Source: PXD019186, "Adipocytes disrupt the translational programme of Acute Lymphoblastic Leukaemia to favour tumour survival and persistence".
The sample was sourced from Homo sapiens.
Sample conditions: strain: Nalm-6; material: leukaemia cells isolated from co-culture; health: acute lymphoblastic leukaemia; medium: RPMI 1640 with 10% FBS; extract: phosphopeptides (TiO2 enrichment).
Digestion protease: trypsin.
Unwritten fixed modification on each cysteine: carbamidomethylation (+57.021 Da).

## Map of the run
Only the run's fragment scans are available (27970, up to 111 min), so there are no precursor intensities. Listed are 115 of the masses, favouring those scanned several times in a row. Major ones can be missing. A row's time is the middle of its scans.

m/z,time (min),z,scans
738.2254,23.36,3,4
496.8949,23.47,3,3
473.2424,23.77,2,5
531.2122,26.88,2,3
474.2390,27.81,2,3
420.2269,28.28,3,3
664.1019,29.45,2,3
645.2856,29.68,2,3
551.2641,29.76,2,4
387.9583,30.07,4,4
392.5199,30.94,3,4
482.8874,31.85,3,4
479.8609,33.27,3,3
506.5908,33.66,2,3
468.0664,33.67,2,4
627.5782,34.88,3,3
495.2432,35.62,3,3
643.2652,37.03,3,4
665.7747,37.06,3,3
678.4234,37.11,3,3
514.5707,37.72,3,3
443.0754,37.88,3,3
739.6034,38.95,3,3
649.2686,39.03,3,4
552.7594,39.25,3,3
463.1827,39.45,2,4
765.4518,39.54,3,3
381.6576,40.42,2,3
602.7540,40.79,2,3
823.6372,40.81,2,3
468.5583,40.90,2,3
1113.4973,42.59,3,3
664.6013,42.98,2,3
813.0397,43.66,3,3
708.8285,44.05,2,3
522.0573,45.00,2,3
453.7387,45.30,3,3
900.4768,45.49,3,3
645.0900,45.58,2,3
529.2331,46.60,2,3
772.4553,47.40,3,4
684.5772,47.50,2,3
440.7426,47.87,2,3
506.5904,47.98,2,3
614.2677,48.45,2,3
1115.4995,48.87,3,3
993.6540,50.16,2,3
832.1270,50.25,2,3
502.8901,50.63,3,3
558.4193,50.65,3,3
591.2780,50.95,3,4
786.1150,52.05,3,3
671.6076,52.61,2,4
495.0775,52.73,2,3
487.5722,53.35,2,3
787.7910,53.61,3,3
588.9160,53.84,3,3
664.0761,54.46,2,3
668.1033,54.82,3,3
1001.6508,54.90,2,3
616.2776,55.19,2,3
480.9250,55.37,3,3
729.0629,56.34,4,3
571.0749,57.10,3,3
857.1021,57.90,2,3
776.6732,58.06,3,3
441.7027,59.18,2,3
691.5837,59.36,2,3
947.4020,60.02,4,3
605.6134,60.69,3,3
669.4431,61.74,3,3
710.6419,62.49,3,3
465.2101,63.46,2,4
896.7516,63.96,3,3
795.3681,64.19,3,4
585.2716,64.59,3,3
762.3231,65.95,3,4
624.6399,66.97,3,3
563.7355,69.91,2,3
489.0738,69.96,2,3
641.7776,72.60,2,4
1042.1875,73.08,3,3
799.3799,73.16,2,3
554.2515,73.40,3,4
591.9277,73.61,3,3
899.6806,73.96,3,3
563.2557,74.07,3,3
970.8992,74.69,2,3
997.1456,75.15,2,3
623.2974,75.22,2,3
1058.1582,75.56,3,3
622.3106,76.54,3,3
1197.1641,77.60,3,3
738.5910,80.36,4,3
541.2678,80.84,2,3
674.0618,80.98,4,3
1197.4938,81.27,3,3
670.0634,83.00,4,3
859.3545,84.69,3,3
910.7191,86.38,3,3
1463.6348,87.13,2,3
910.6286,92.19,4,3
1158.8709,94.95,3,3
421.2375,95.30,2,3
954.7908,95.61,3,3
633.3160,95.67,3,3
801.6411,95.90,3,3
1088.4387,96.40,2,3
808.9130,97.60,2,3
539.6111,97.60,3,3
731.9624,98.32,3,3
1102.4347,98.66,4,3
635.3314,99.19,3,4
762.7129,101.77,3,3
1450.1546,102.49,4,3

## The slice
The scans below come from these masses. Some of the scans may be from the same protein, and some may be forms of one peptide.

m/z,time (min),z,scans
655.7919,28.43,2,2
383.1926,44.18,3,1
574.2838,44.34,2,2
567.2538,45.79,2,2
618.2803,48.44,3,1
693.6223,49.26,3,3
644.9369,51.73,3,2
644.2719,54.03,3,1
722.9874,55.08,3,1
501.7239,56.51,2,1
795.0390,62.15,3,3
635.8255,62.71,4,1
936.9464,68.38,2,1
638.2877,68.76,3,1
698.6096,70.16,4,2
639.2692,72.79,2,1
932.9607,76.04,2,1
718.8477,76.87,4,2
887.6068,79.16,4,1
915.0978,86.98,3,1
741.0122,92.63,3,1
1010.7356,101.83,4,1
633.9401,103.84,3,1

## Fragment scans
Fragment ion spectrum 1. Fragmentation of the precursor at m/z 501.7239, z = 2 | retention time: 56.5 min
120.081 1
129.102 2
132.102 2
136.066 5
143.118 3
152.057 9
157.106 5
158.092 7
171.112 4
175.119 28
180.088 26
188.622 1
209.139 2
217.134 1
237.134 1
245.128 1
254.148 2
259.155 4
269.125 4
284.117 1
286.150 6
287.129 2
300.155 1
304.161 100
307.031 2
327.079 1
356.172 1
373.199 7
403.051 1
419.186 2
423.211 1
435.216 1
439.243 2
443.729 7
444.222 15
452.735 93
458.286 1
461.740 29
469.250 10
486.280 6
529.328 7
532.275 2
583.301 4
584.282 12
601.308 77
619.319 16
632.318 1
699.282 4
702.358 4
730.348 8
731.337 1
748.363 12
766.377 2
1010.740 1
Proposed sequence: RFS[Phospho]LDER - near certain, 99%
From: Lysine-specific demethylase 3B (KDM3B, Q7LBC6)
Ions assigned:
120.081 imm(F)
157.106 y(1)-18
158.092 y(1)-17
175.119 y(1)
284.117 b(4)-17(2+)
286.150 y(2)-18
304.161 y(2)
373.199 b(3)-98
419.186 y(3)
452.735 precursor-98(2+)
486.280 b(4)-98
532.275 y(4)
601.308 b(5)-98
699.282 b(5)
730.348 b(6)-98
748.363 y(6)-98

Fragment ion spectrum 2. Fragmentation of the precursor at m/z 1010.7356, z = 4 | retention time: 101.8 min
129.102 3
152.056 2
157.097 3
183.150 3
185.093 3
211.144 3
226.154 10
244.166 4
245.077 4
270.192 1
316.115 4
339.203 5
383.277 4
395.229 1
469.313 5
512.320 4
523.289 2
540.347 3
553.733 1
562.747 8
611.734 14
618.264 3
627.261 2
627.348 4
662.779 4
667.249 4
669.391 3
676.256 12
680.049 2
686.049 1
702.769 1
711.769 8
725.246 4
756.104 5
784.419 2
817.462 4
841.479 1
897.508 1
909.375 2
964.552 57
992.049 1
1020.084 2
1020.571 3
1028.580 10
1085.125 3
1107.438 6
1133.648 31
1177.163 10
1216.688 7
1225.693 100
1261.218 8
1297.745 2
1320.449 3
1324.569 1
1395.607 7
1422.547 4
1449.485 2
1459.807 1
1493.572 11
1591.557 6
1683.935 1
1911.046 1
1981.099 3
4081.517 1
Proposed sequence: not identified

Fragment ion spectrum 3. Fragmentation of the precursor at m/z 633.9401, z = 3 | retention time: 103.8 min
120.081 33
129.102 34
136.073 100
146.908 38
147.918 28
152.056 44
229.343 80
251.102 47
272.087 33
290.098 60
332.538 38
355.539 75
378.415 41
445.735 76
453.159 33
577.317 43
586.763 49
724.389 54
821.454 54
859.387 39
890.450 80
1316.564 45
Proposed sequence: SSDYQFPSS[Phospho]PFTDTLK - very likely, 85%; or something else - long shot, 15%
From: Protein TASOR (TASOR, Q9UK61)
Ions assigned:
120.081 imm(F)
129.102 y(1)-18
272.087 b(3)-18
290.098 b(3)
445.735 y(8)-98(2+)
453.159 b(4)
577.317 y(5)
586.763 y(10)(2+)
724.389 y(6)
821.454 y(7)
890.450 y(8)-98

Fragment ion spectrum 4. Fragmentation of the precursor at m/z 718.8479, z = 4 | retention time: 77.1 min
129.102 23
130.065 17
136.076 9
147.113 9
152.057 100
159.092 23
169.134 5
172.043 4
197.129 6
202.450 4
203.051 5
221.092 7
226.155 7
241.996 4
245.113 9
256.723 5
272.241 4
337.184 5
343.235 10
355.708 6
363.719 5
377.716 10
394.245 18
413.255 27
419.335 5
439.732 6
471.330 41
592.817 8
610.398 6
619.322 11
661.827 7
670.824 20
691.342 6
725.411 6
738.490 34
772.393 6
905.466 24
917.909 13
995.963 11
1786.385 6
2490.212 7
Proposed sequence: KPPAPPS[Phospho]PVQSQSPS[Phospho]TN[Deamidated]WSPAVPVKK - long shot, 35%; or KPPAPPS[Phospho]PVQSQSPSTNWS[Phospho]PAVPVKK picked at isotope +1 - long shot, 15%; or KPPAPPS[Phospho]PVQSQS[Phospho]PSTNWSPAVPVKK picked at isotope +1 - long shot, 10%; or KPPAPPS[Phospho]PVQSQ[Deamidated]SPS[Phospho]TNWSPAVPVKK - long shot, 10%; or something else - long shot, 30%
From: Serine/arginine repetitive matrix protein 1 (SRRM1, Q8IYB3), if the peptide is right
Ions assigned (best match):
129.102 y(1)-18
147.113 y(1)
159.092 imm(W)
226.155 b(2)
377.716 b(8)-98(2+)
394.245 b(4)
471.330 y(4)
738.490 y(7)

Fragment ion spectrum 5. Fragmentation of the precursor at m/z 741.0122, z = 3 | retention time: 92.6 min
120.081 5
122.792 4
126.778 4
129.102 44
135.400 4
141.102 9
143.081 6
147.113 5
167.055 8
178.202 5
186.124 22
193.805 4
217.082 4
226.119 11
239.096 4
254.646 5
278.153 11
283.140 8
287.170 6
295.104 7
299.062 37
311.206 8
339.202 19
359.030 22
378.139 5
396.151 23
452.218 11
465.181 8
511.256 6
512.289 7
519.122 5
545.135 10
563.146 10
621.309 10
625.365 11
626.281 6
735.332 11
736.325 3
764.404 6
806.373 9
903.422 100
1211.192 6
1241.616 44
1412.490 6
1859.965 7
Proposed sequence: [Gln->pyro-Glu]-QNS[Phospho]TSLTGKPGALPANLDDMK - likely, 70%; or [Gln->pyro-Glu]-QNST[Phospho]SLTGKPGALPANLDDMK - long shot, 10%; or [Gln->pyro-Glu]-QNSTS[Phospho]LTGKPGALPANLDDMK - long shot, 5%
The peaks do not settle the modification site.
From: Myocardin-related transcription factor A (MRTFA, Q969V6)
Ions assigned (best match):
129.102 y(1)-18
147.113 y(1)
186.124 internal GK
226.119 internal PGA
278.153 y(2)
283.140 internal PAN
287.170 internal TGK
295.104 b(3)-98
339.202 internal PGAL
396.151 b(4)-98
452.218 y(8)(2+)
563.146 b(5)-18
621.309 y(12)(2+)
626.281 internal PANLDD
735.332 y(6)
764.404 y(15)(2+)
806.373 y(7)
903.422 y(8)
1241.616 y(12)

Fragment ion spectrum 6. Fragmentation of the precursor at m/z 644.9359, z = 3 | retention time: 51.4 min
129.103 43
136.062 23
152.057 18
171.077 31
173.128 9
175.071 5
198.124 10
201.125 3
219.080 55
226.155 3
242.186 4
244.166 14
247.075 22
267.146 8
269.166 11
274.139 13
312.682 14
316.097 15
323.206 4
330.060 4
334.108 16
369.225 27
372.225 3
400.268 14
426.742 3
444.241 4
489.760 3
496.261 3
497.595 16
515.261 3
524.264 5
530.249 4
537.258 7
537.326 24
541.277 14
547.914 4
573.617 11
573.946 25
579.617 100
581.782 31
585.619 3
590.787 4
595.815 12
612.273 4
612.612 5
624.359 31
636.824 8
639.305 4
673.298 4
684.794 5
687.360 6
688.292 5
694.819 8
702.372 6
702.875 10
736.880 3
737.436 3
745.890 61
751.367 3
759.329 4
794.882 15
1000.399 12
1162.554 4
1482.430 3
Proposed sequence: DMSLKDS[Phospho]GS[Phospho]DLSHRPK - very likely, 95%
From: Histone acetyltransferase KAT7 (KAT7, O95251)
Ions assigned:
129.103 y(1)-18
219.080 a(2)
226.155 y(2)-18
244.166 y(2)
247.075 b(2)
269.166 y(4)(2+)
312.682 y(5)(2+)
316.097 b(3)-18
334.108 b(3)
369.225 y(6)(2+)
400.268 y(3)
426.742 y(7)(2+)
489.760 y(9)-98(2+)
537.326 y(4)
612.273 precursor-98(3+)
612.612 precursor-98(3+)+i
624.359 y(5)
694.819 y(12)-98(2+)
737.436 y(6)
751.367 y(13)-98(2+)
759.329 b(7)-98
794.882 y(14)-98(2+)

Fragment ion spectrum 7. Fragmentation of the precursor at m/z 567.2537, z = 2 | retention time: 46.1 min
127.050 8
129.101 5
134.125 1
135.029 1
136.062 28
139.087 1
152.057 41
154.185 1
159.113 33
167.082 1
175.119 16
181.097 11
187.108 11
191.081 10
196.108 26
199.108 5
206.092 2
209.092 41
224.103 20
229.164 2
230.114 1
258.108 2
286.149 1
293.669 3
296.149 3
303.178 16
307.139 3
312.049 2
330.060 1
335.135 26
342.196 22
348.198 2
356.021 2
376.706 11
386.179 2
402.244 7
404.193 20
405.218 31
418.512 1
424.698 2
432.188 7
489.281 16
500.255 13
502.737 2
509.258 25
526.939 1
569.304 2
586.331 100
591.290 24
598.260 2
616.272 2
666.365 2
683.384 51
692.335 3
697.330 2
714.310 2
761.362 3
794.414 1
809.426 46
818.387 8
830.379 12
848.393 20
Proposed sequence: EPGS[Phospho]PPSVQR - near certain, 99%
From: Coiled-coil domain-containing protein 86 (CCDC86, Q9H6F5)
Ions assigned:
159.113 internal SV-28
175.119 y(1)
187.108 internal SV
199.108 a(2)
209.092 b(2)-18
286.149 y(2)-17
293.669 y(5)(2+)
303.178 y(2)
342.196 y(6)(2+)
376.706 y(7)-98(2+)
402.244 y(3)
405.218 y(8)-98(2+)
489.281 y(4)
502.737 y(9)(2+)
569.304 y(5)-17
586.331 y(5)
666.365 y(6)-17
683.384 y(6)
809.426 y(8)-98

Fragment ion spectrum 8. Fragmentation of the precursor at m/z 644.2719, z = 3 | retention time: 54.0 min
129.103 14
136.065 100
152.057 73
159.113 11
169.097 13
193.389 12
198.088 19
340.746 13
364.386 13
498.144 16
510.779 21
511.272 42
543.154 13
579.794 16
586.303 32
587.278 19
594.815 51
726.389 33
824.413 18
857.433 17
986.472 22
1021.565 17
Proposed sequence: no confident match

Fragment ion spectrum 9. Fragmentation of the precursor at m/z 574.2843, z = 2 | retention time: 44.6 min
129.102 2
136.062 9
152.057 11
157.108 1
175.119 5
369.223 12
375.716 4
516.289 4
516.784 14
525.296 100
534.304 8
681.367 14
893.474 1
Proposed sequence: RLSPSAS[Phospho]PPR - likely, 65%; or RLS[Phospho]PSASPPR - long shot, 15%; or RLSPS[Phospho]ASPPR - long shot, 10%
The peaks do not settle the modification site.
From: Serine/arginine repetitive matrix protein 1 (SRRM1, Q8IYB3)
Ions assigned (best match):
157.108 y(1)-18
175.119 y(1)
369.223 y(3)
525.296 precursor-98(2+)
681.367 b(7)-98
893.474 y(9)-98

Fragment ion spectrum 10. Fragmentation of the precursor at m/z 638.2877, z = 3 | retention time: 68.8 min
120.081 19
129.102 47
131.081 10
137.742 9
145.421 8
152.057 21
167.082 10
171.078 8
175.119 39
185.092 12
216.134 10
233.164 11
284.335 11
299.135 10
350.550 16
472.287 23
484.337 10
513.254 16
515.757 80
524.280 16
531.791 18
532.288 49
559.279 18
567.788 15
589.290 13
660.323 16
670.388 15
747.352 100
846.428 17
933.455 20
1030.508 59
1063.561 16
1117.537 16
Proposed sequence: SAS[Phospho]QGALTSPSVSFSNHR - toss-up, 45%; or S[Phospho]ASQGALTSPSVSFSNHR - toss-up, 40%; or something else - long shot, 15%
The peaks do not settle the modification site.
From: Rho GTPase-activating protein 21 (ARHGAP21, Q5T5U3)
Ions assigned (best match):
120.081 imm(F)
131.081 a(2)
167.082 internal SP-18
175.119 y(1)
185.092 internal SP
513.254 y(4)
515.757 y(9)(2+)
559.279 y(10)(2+)
660.323 y(5)
747.352 y(6)
846.428 y(7)
933.455 y(8)
1030.508 y(9)
1117.537 y(10)

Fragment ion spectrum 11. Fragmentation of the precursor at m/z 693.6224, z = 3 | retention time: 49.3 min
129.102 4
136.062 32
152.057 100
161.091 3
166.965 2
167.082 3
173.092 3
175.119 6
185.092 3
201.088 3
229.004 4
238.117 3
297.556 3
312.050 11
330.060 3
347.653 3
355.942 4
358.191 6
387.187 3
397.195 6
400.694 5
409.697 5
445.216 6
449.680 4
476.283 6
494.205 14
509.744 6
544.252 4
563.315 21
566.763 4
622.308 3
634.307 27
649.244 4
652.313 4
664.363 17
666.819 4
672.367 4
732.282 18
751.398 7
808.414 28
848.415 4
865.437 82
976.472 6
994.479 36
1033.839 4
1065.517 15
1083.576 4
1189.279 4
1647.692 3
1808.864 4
Proposed sequence: GNS[Phospho]RPGT[Phospho]PSAEGGSTSSTLR - likely, 75%; or GNS[Phospho]RPGTPS[Phospho]AEGGSTSSTLR - long shot, 20%
The peaks do not settle the modification site.
From: General transcription factor IIF subunit 1 (GTF2F1, P35269)
Ions assigned (best match):
167.082 internal PS-18
173.092 internal AE-28
175.119 y(1)
185.092 internal PS
201.088 internal AE
397.195 b(4)-98
476.283 y(4)
494.205 b(10)-98(2+)
563.315 y(5)
649.244 b(6)
664.363 y(6)
666.819 y(14)-98(2+)
732.282 b(7)-98
751.398 y(7)
808.414 y(8)
848.415 y(9)-17
865.437 y(9)
976.472 y(10)-18
994.479 y(10)
1065.517 y(11)

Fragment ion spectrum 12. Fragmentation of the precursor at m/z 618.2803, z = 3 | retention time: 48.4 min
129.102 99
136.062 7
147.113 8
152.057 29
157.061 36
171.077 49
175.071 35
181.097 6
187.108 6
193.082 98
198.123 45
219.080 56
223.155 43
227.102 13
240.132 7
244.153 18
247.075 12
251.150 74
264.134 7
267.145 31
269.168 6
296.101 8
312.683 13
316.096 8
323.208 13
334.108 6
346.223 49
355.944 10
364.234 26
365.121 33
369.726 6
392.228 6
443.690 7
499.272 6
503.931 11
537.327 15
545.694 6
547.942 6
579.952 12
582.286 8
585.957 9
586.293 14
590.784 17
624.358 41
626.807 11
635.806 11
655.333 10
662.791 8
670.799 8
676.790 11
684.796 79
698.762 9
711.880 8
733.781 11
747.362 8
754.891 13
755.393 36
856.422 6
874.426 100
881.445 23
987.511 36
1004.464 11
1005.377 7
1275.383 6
Proposed sequence: DMSLKDS[Phospho]GSDLSHRPK - toss-up, 45%; or DMSLKDSGS[Phospho]DLSHRPK - toss-up, 40%; or something else - long shot, 15%
The peaks do not settle the modification site.
From: Histone acetyltransferase KAT7 (KAT7, O95251)
Ions assigned (best match):
129.102 y(1)-18
147.113 y(1)
219.080 a(2)
247.075 b(2)
269.168 y(4)(2+)
312.683 y(5)(2+)
316.096 b(3)-18
334.108 b(3)
537.327 y(4)
590.784 y(11)-98(2+)
624.358 y(5)
754.891 y(14)-98(2+)

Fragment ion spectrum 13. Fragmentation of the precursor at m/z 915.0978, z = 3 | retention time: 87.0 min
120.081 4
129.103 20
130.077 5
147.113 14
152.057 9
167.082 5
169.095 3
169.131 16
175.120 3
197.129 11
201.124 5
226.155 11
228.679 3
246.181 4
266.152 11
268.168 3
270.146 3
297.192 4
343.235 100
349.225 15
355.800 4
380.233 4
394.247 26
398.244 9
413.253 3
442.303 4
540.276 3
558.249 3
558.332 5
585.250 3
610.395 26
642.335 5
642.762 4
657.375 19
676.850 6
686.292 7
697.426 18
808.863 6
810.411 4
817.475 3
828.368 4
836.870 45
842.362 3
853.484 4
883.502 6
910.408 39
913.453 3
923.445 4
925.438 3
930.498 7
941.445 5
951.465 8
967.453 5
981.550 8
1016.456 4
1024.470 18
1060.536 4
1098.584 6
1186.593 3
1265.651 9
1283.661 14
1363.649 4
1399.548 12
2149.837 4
Proposed sequence: KPPAPPS[Phospho]PVQSQS[Phospho]PSTNWSPAVPVK - toss-up, 45%; or KPPAPPS[Phospho]PVQSQSPS[Phospho]TNWSPAVPVK - toss-up, 40%; or KPPAPPS[Phospho]PVQSQSPST[Phospho]NWSPAVPVK - long shot, 5%
The peaks do not settle the modification site.
From: Serine/arginine repetitive matrix protein 1 (SRRM1, Q8IYB3)
Ions assigned (best match):
129.103 y(1)-18
147.113 y(1)
197.129 internal PV
226.155 b(2)
246.181 y(2)
266.152 internal PPA
268.168 internal PAV
297.192 y(6)-17(2+)
343.235 y(3)
394.247 b(4)
442.303 y(4)
540.276 b(10)(2+)
610.395 y(6)
657.375 b(7)-98
686.292 internal PPS[Phospho]PVQ
697.426 y(7)
853.484 b(9)-98
883.502 y(8)
951.465 b(9)
981.550 b(10)-98
1098.584 y(10)
1265.651 y(12)-17
1363.649 b(13)-98

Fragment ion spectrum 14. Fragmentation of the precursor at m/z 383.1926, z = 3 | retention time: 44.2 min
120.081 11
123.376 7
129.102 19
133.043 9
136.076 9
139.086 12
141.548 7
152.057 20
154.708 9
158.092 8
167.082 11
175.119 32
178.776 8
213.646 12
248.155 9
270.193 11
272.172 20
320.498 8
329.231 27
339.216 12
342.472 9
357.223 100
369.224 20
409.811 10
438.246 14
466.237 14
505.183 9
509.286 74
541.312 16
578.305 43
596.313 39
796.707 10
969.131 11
Proposed sequence: RLSPSAS[Phospho]PPR - near certain, 99%
From: Serine/arginine repetitive matrix protein 1 (SRRM1, Q8IYB3)
Ions assigned:
158.092 y(1)-17
175.119 y(1)
270.193 b(2)
272.172 y(2)
329.231 a(3)
339.216 b(3)-18
357.223 b(3)
369.224 y(3)
438.246 y(4)-98
509.286 y(5)-98
541.312 b(5)
596.313 y(6)-98

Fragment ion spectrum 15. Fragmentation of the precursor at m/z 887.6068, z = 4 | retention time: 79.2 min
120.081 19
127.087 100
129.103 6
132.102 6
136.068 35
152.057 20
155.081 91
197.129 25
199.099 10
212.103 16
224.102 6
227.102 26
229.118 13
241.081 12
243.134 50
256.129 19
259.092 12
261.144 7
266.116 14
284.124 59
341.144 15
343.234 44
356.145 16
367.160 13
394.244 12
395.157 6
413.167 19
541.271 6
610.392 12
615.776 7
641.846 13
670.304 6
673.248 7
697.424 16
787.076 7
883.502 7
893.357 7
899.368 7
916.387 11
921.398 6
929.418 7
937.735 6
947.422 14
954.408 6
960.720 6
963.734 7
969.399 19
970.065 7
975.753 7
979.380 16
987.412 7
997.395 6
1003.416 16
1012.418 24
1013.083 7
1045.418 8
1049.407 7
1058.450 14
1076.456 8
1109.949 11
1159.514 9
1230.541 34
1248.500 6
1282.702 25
Proposed sequence: GPEENYSRPEAPNEFYDGDHDNDKES[Phospho]DVEI - likely, 80%; or GPEENYSRPEAPNEFY[Phospho]DGDHDNDKESDVEI - long shot, 10%
The peaks do not settle the modification site.
From: Histone deacetylase 3 (HDAC3, O15379)
Ions assigned (best match):
120.081 imm(F)
127.087 a(2)
132.102 y(1)
155.081 b(2)
212.103 internal PN
227.102 internal PE
229.118 internal VE
241.081 internal EE-18
243.134 y(2)-18
256.129 a(3)
259.092 internal EE
261.144 y(2)
266.116 b(3)-18
284.124 b(3)
341.144 internal PNE
356.145 internal PEE
395.157 b(4)-18
413.167 b(4)
615.776 b(11)(2+)
673.248 b(6)-17
899.368 y(7)
916.387 b(8)-17
969.399 b(25)(3+)
1159.514 b(10)
1230.541 b(11)

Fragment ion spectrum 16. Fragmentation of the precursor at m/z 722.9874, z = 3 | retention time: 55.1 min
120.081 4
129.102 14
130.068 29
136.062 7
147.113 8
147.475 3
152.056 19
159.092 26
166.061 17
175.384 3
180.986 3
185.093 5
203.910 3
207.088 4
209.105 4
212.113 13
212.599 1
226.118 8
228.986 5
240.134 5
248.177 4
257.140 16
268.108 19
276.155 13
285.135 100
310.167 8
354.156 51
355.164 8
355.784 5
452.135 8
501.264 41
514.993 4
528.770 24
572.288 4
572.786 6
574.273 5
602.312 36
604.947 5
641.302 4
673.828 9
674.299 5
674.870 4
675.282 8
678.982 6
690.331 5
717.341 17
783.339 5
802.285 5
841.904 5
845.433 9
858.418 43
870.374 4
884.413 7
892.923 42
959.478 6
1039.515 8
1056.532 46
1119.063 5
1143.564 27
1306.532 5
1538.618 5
Proposed sequence: FHS[Phospho]PSTTWSPNKDTPQEK - near certain, 99%
From: Protein SCAF11 (SCAF11, Q99590)
Ions assigned:
120.081 imm(F)
129.102 y(1)-18
130.068 y(2)-17(2+)
147.113 y(1)
159.092 imm(W)
185.093 internal PS
226.118 internal PQ
257.140 a(2)
276.155 y(2)
285.135 b(2)
354.156 b(3)-98
355.164 internal PQE
452.135 b(3)
501.264 y(4)
528.770 y(9)(2+)
572.288 y(10)(2+)
572.786 y(10)(2+)+i
602.312 y(5)
690.331 precursor-98(3+)
717.341 y(6)
845.433 y(7)
858.418 y(15)(2+)
892.923 y(16)-98(2+)
959.478 y(8)
1039.515 y(9)-17
1056.532 y(9)
1143.564 y(10)

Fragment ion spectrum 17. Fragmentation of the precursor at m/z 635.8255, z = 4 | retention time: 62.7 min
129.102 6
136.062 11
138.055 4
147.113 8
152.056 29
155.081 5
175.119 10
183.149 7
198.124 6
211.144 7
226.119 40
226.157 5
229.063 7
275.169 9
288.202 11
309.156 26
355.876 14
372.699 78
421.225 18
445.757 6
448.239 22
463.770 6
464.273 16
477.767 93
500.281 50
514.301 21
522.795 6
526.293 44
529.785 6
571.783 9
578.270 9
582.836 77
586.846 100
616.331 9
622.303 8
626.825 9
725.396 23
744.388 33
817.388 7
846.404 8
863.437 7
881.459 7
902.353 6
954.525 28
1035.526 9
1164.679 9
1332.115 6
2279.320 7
Proposed sequence: RPGHPAQPLPLPQTASS[Phospho]PQPQQK - likely, 65%; or RPGHPAQPLPLPQTAS[Phospho]SPQPQQK - long shot, 25%; or RPGHPAQPLPLPQT[Phospho]ASSPQPQQK - long shot, 10%
The peaks do not settle the modification site.
From: PH domain leucine-rich repeat-containing protein phosphatase 1 (PHLPP1, O60346)
Ions assigned (best match):
129.102 y(1)-18
147.113 y(1)
155.081 internal PG
183.149 internal PL-28
198.124 internal QP-28
211.144 internal PL
226.119 internal QP
275.169 y(2)
372.699 b(7)(2+)
421.225 b(8)(2+)
448.239 b(4)
477.767 b(9)(2+)
500.281 y(4)
526.293 b(10)(2+)
582.836 b(11)(2+)
616.331 b(6)
725.396 y(6)
744.388 b(7)
954.525 b(9)

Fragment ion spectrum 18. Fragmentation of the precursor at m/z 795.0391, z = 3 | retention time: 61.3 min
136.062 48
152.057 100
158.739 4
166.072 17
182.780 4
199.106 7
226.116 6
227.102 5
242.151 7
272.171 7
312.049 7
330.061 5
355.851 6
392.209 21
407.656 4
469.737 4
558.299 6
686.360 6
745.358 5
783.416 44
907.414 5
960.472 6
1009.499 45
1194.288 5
Proposed sequence: LQQGAGLES[Phospho]PQGQPEPGAASPQR - toss-up, 60%; or something else - toss-up, 40%
From: Coiled-coil domain-containing protein 86 (CCDC86, Q9H6F5), if the peptide is right
Ions assigned:
242.151 b(2)
392.209 y(8)(2+)
558.299 y(5)
686.360 y(7)
783.416 y(8)
1009.499 y(10)

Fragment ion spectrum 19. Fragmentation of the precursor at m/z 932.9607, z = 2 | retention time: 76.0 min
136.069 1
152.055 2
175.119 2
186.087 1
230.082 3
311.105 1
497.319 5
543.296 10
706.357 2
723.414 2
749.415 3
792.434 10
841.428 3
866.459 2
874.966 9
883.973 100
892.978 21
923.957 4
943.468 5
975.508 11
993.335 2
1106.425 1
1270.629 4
Proposed sequence: LGGLRPES[Phospho]PESLTSVSR - very likely, 90%
From: Coiled-coil domain-containing protein 86 (CCDC86, Q9H6F5)
Ions assigned:
175.119 y(1)
497.319 b(5)
723.414 b(7)
749.415 y(7)
792.434 b(8)-98
883.973 precursor-98(2+)
923.957 precursor-18(2+)
975.508 y(9)
1270.629 y(12)-98

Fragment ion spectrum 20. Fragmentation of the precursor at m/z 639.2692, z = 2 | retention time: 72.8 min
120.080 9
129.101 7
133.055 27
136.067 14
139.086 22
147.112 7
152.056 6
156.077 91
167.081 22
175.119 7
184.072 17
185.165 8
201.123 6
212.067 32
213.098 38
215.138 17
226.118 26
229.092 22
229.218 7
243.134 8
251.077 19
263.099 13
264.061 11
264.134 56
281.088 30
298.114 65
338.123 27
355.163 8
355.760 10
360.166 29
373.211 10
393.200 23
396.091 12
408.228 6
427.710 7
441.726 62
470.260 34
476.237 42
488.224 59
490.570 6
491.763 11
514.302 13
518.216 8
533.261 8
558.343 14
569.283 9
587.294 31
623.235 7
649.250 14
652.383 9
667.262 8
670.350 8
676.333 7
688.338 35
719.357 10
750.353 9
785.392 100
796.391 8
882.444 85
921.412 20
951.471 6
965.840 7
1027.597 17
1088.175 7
Proposed sequence: NNS[Phospho]PPTVGAFGH - near certain, 99%
From: Ankyrin repeat and LEM domain-containing protein 2 (ANKLE2, Q86XL3)
Ions assigned:
120.080 imm(F)
156.077 y(1)
201.123 internal TV
212.067 b(2)-17
213.098 y(2)
229.092 b(2)
298.114 b(3)-98
360.166 y(3)
393.200 y(8)(2+)
396.091 b(3)
441.726 y(9)(2+)
476.237 y(10)-98(2+)
488.224 y(5)
533.261 y(11)-98(2+)
587.294 y(6)
688.338 y(7)
785.392 y(8)
882.444 y(9)
951.471 y(10)-98

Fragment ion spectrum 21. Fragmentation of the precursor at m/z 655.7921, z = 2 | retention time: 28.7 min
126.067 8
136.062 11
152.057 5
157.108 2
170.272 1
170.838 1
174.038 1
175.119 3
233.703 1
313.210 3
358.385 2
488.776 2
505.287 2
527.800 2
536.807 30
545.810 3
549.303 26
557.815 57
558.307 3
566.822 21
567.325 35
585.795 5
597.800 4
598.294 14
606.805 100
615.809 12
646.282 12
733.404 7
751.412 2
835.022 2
Proposed sequence: RRS[Phospho]PS[Phospho]PPPTR - very likely, 90%
From: Serine/arginine repetitive matrix protein 1 (SRRM1, Q8IYB3)
Ions assigned:
157.108 y(1)-18
175.119 y(1)
313.210 b(2)
567.325 y(5)
606.805 precursor-98(2+)
646.282 b(5)-98
733.404 y(7)-98

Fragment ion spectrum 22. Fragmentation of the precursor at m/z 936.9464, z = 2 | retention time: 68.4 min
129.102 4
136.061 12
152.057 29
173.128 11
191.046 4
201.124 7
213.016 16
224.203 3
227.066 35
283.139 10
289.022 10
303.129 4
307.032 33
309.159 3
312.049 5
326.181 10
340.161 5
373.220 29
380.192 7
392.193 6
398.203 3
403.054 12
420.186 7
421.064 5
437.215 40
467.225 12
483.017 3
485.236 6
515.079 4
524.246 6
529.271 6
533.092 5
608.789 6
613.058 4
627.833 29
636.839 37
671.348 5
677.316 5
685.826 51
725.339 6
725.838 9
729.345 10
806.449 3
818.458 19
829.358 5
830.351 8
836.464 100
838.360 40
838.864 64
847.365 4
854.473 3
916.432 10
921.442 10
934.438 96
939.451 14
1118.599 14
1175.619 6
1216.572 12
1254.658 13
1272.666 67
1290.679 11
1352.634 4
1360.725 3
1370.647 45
Proposed sequence: SLGSASPGPGQPPLSS[Phospho]PTR - likely, 75%; or SLGSASPGPGQPPLS[Phospho]SPTR - long shot, 15%
The peaks do not settle the modification site.
From: Palmitoyltransferase ZDHHC5 (ZDHHC5, Q9C0B5)
Ions assigned (best match):
173.128 a(2)
201.124 b(2)
283.139 internal PGQ
303.129 internal GSAS
340.161 internal GPGQ
373.220 y(3)
380.192 internal PGQP
398.203 b(5)-18
437.215 internal PGPGQ
485.236 b(6)-18
529.271 y(5)-98
608.789 y(11)(2+)
636.839 y(13)-98(2+)
677.316 y(13)-17(2+)
685.826 y(13)(2+)
729.345 y(14)(2+)
836.464 y(8)-98
916.432 y(8)-18
921.442 b(11)-18
934.438 y(8)
939.451 b(11)
1118.599 y(11)-98
1175.619 y(12)-98
1216.572 y(11)
1272.666 y(13)-98
1352.634 y(13)-18
1370.647 y(13)

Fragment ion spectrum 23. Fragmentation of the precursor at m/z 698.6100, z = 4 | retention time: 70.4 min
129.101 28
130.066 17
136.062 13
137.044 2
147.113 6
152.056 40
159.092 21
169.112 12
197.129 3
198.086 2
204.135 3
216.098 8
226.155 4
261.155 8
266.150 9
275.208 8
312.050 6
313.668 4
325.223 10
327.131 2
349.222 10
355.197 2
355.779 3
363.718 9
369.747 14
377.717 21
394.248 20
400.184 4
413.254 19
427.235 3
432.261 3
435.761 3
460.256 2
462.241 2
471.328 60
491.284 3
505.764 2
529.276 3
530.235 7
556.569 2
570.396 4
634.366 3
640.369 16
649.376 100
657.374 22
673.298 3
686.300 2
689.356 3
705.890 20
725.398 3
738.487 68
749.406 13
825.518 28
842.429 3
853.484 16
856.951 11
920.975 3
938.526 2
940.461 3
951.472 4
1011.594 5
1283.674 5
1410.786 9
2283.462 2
Proposed sequence: KPPAPPS[Phospho]PVQSQSPSTNWSPAVPVKK - near certain, 99%
From: Serine/arginine repetitive matrix protein 1 (SRRM1, Q8IYB3)
Ions assigned:
129.101 y(1)-18
147.113 y(1)
159.092 imm(W)
197.129 internal PV
198.086 internal QS-18
216.098 internal QS
226.155 b(2)
266.150 internal PPA
275.208 y(2)
325.223 internal PVK
355.197 internal SPAV
369.747 y(7)(2+)
377.717 b(8)-98(2+)
394.248 b(4)
400.184 internal SQSP
460.256 internal PPAPP
471.328 y(4)
491.284 b(10)-98(2+)
570.396 y(5)
673.298 internal PSTNWS
705.890 y(13)(2+)
738.487 y(7)
749.406 y(14)(2+)
825.518 y(8)
853.484 b(9)-98
856.951 y(16)(2+)
920.975 y(17)(2+)
951.472 b(9)
1011.594 y(9)
1283.674 b(13)-98
1410.786 y(13)

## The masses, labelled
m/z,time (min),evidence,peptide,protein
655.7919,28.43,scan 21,RRS[Phospho]PS[Phospho]PPPTR,SRRM1
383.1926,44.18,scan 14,RLSPSAS[Phospho]PPR,SRRM1
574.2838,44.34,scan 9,RLSPSAS[Phospho]PPR (site uncertain),SRRM1
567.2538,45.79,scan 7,EPGS[Phospho]PPSVQR,CCDC86
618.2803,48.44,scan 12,DMSLKDS[Phospho]GSDLSHRPK (site uncertain),KAT7
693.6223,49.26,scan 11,GNS[Phospho]RPGT[Phospho]PSAEGGSTSSTLR (site uncertain),GTF2F1
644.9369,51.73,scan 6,DMSLKDS[Phospho]GS[Phospho]DLSHRPK,KAT7
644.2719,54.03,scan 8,unassigned,-
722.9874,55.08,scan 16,FHS[Phospho]PSTTWSPNKDTPQEK,SCAF11
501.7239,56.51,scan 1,RFS[Phospho]LDER,KDM3B
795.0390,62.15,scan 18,LQQGAGLES[Phospho]PQGQPEPGAASPQR (uncertain),"CCDC86, if the peptide is right"
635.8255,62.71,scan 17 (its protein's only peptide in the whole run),RPGHPAQPLPLPQTASS[Phospho]PQPQQK (site uncertain),PHLPP1 (rests on one peptide)
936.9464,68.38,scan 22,SLGSASPGPGQPPLSS[Phospho]PTR (site uncertain),ZDHHC5
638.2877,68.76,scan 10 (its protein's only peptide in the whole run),SAS[Phospho]QGALTSPSVSFSNHR (site uncertain),ARHGAP21 (rests on one peptide)
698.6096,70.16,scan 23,KPPAPPS[Phospho]PVQSQSPSTNWSPAVPVKK,SRRM1
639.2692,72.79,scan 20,NNS[Phospho]PPTVGAFGH,ANKLE2
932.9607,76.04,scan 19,LGGLRPES[Phospho]PESLTSVSR,CCDC86
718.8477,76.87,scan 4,KPPAPPS[Phospho]PVQSQSPS[Phospho]TN[Deamidated]WSPAVPVKK (only a guess),"SRRM1, if the peptide is right"
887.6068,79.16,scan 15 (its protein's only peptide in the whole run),GPEENYSRPEAPNEFYDGDHDNDKES[Phospho]DVEI (site uncertain),HDAC3 (rests on one peptide)
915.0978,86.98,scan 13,KPPAPPS[Phospho]PVQSQS[Phospho]PSTNWSPAVPVK (site uncertain),SRRM1
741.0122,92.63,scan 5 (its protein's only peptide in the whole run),[Gln->pyro-Glu]-QNS[Phospho]TSLTGKPGALPANLDDMK (site uncertain),MRTFA (rests on one peptide)
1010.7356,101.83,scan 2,unassigned,-
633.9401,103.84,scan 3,SSDYQFPSS[Phospho]PFTDTLK,TASOR

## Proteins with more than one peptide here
- Scans 7 and 19: 2 peptides of Coiled-coil domain-containing protein 86 (CCDC86, Q9H6F5). These scans cover residues 11-27 and 44-53 of its 360 residues. Scan 18 may belong here too.
- Scans 9, 13, 14, 21 and 23: 4 peptides of Serine/arginine repetitive matrix protein 1 (SRRM1, Q8IYB3). These scans cover residues 387-396, 547-556 and 763-788 of its 904 residues. Scan 4 may belong here too.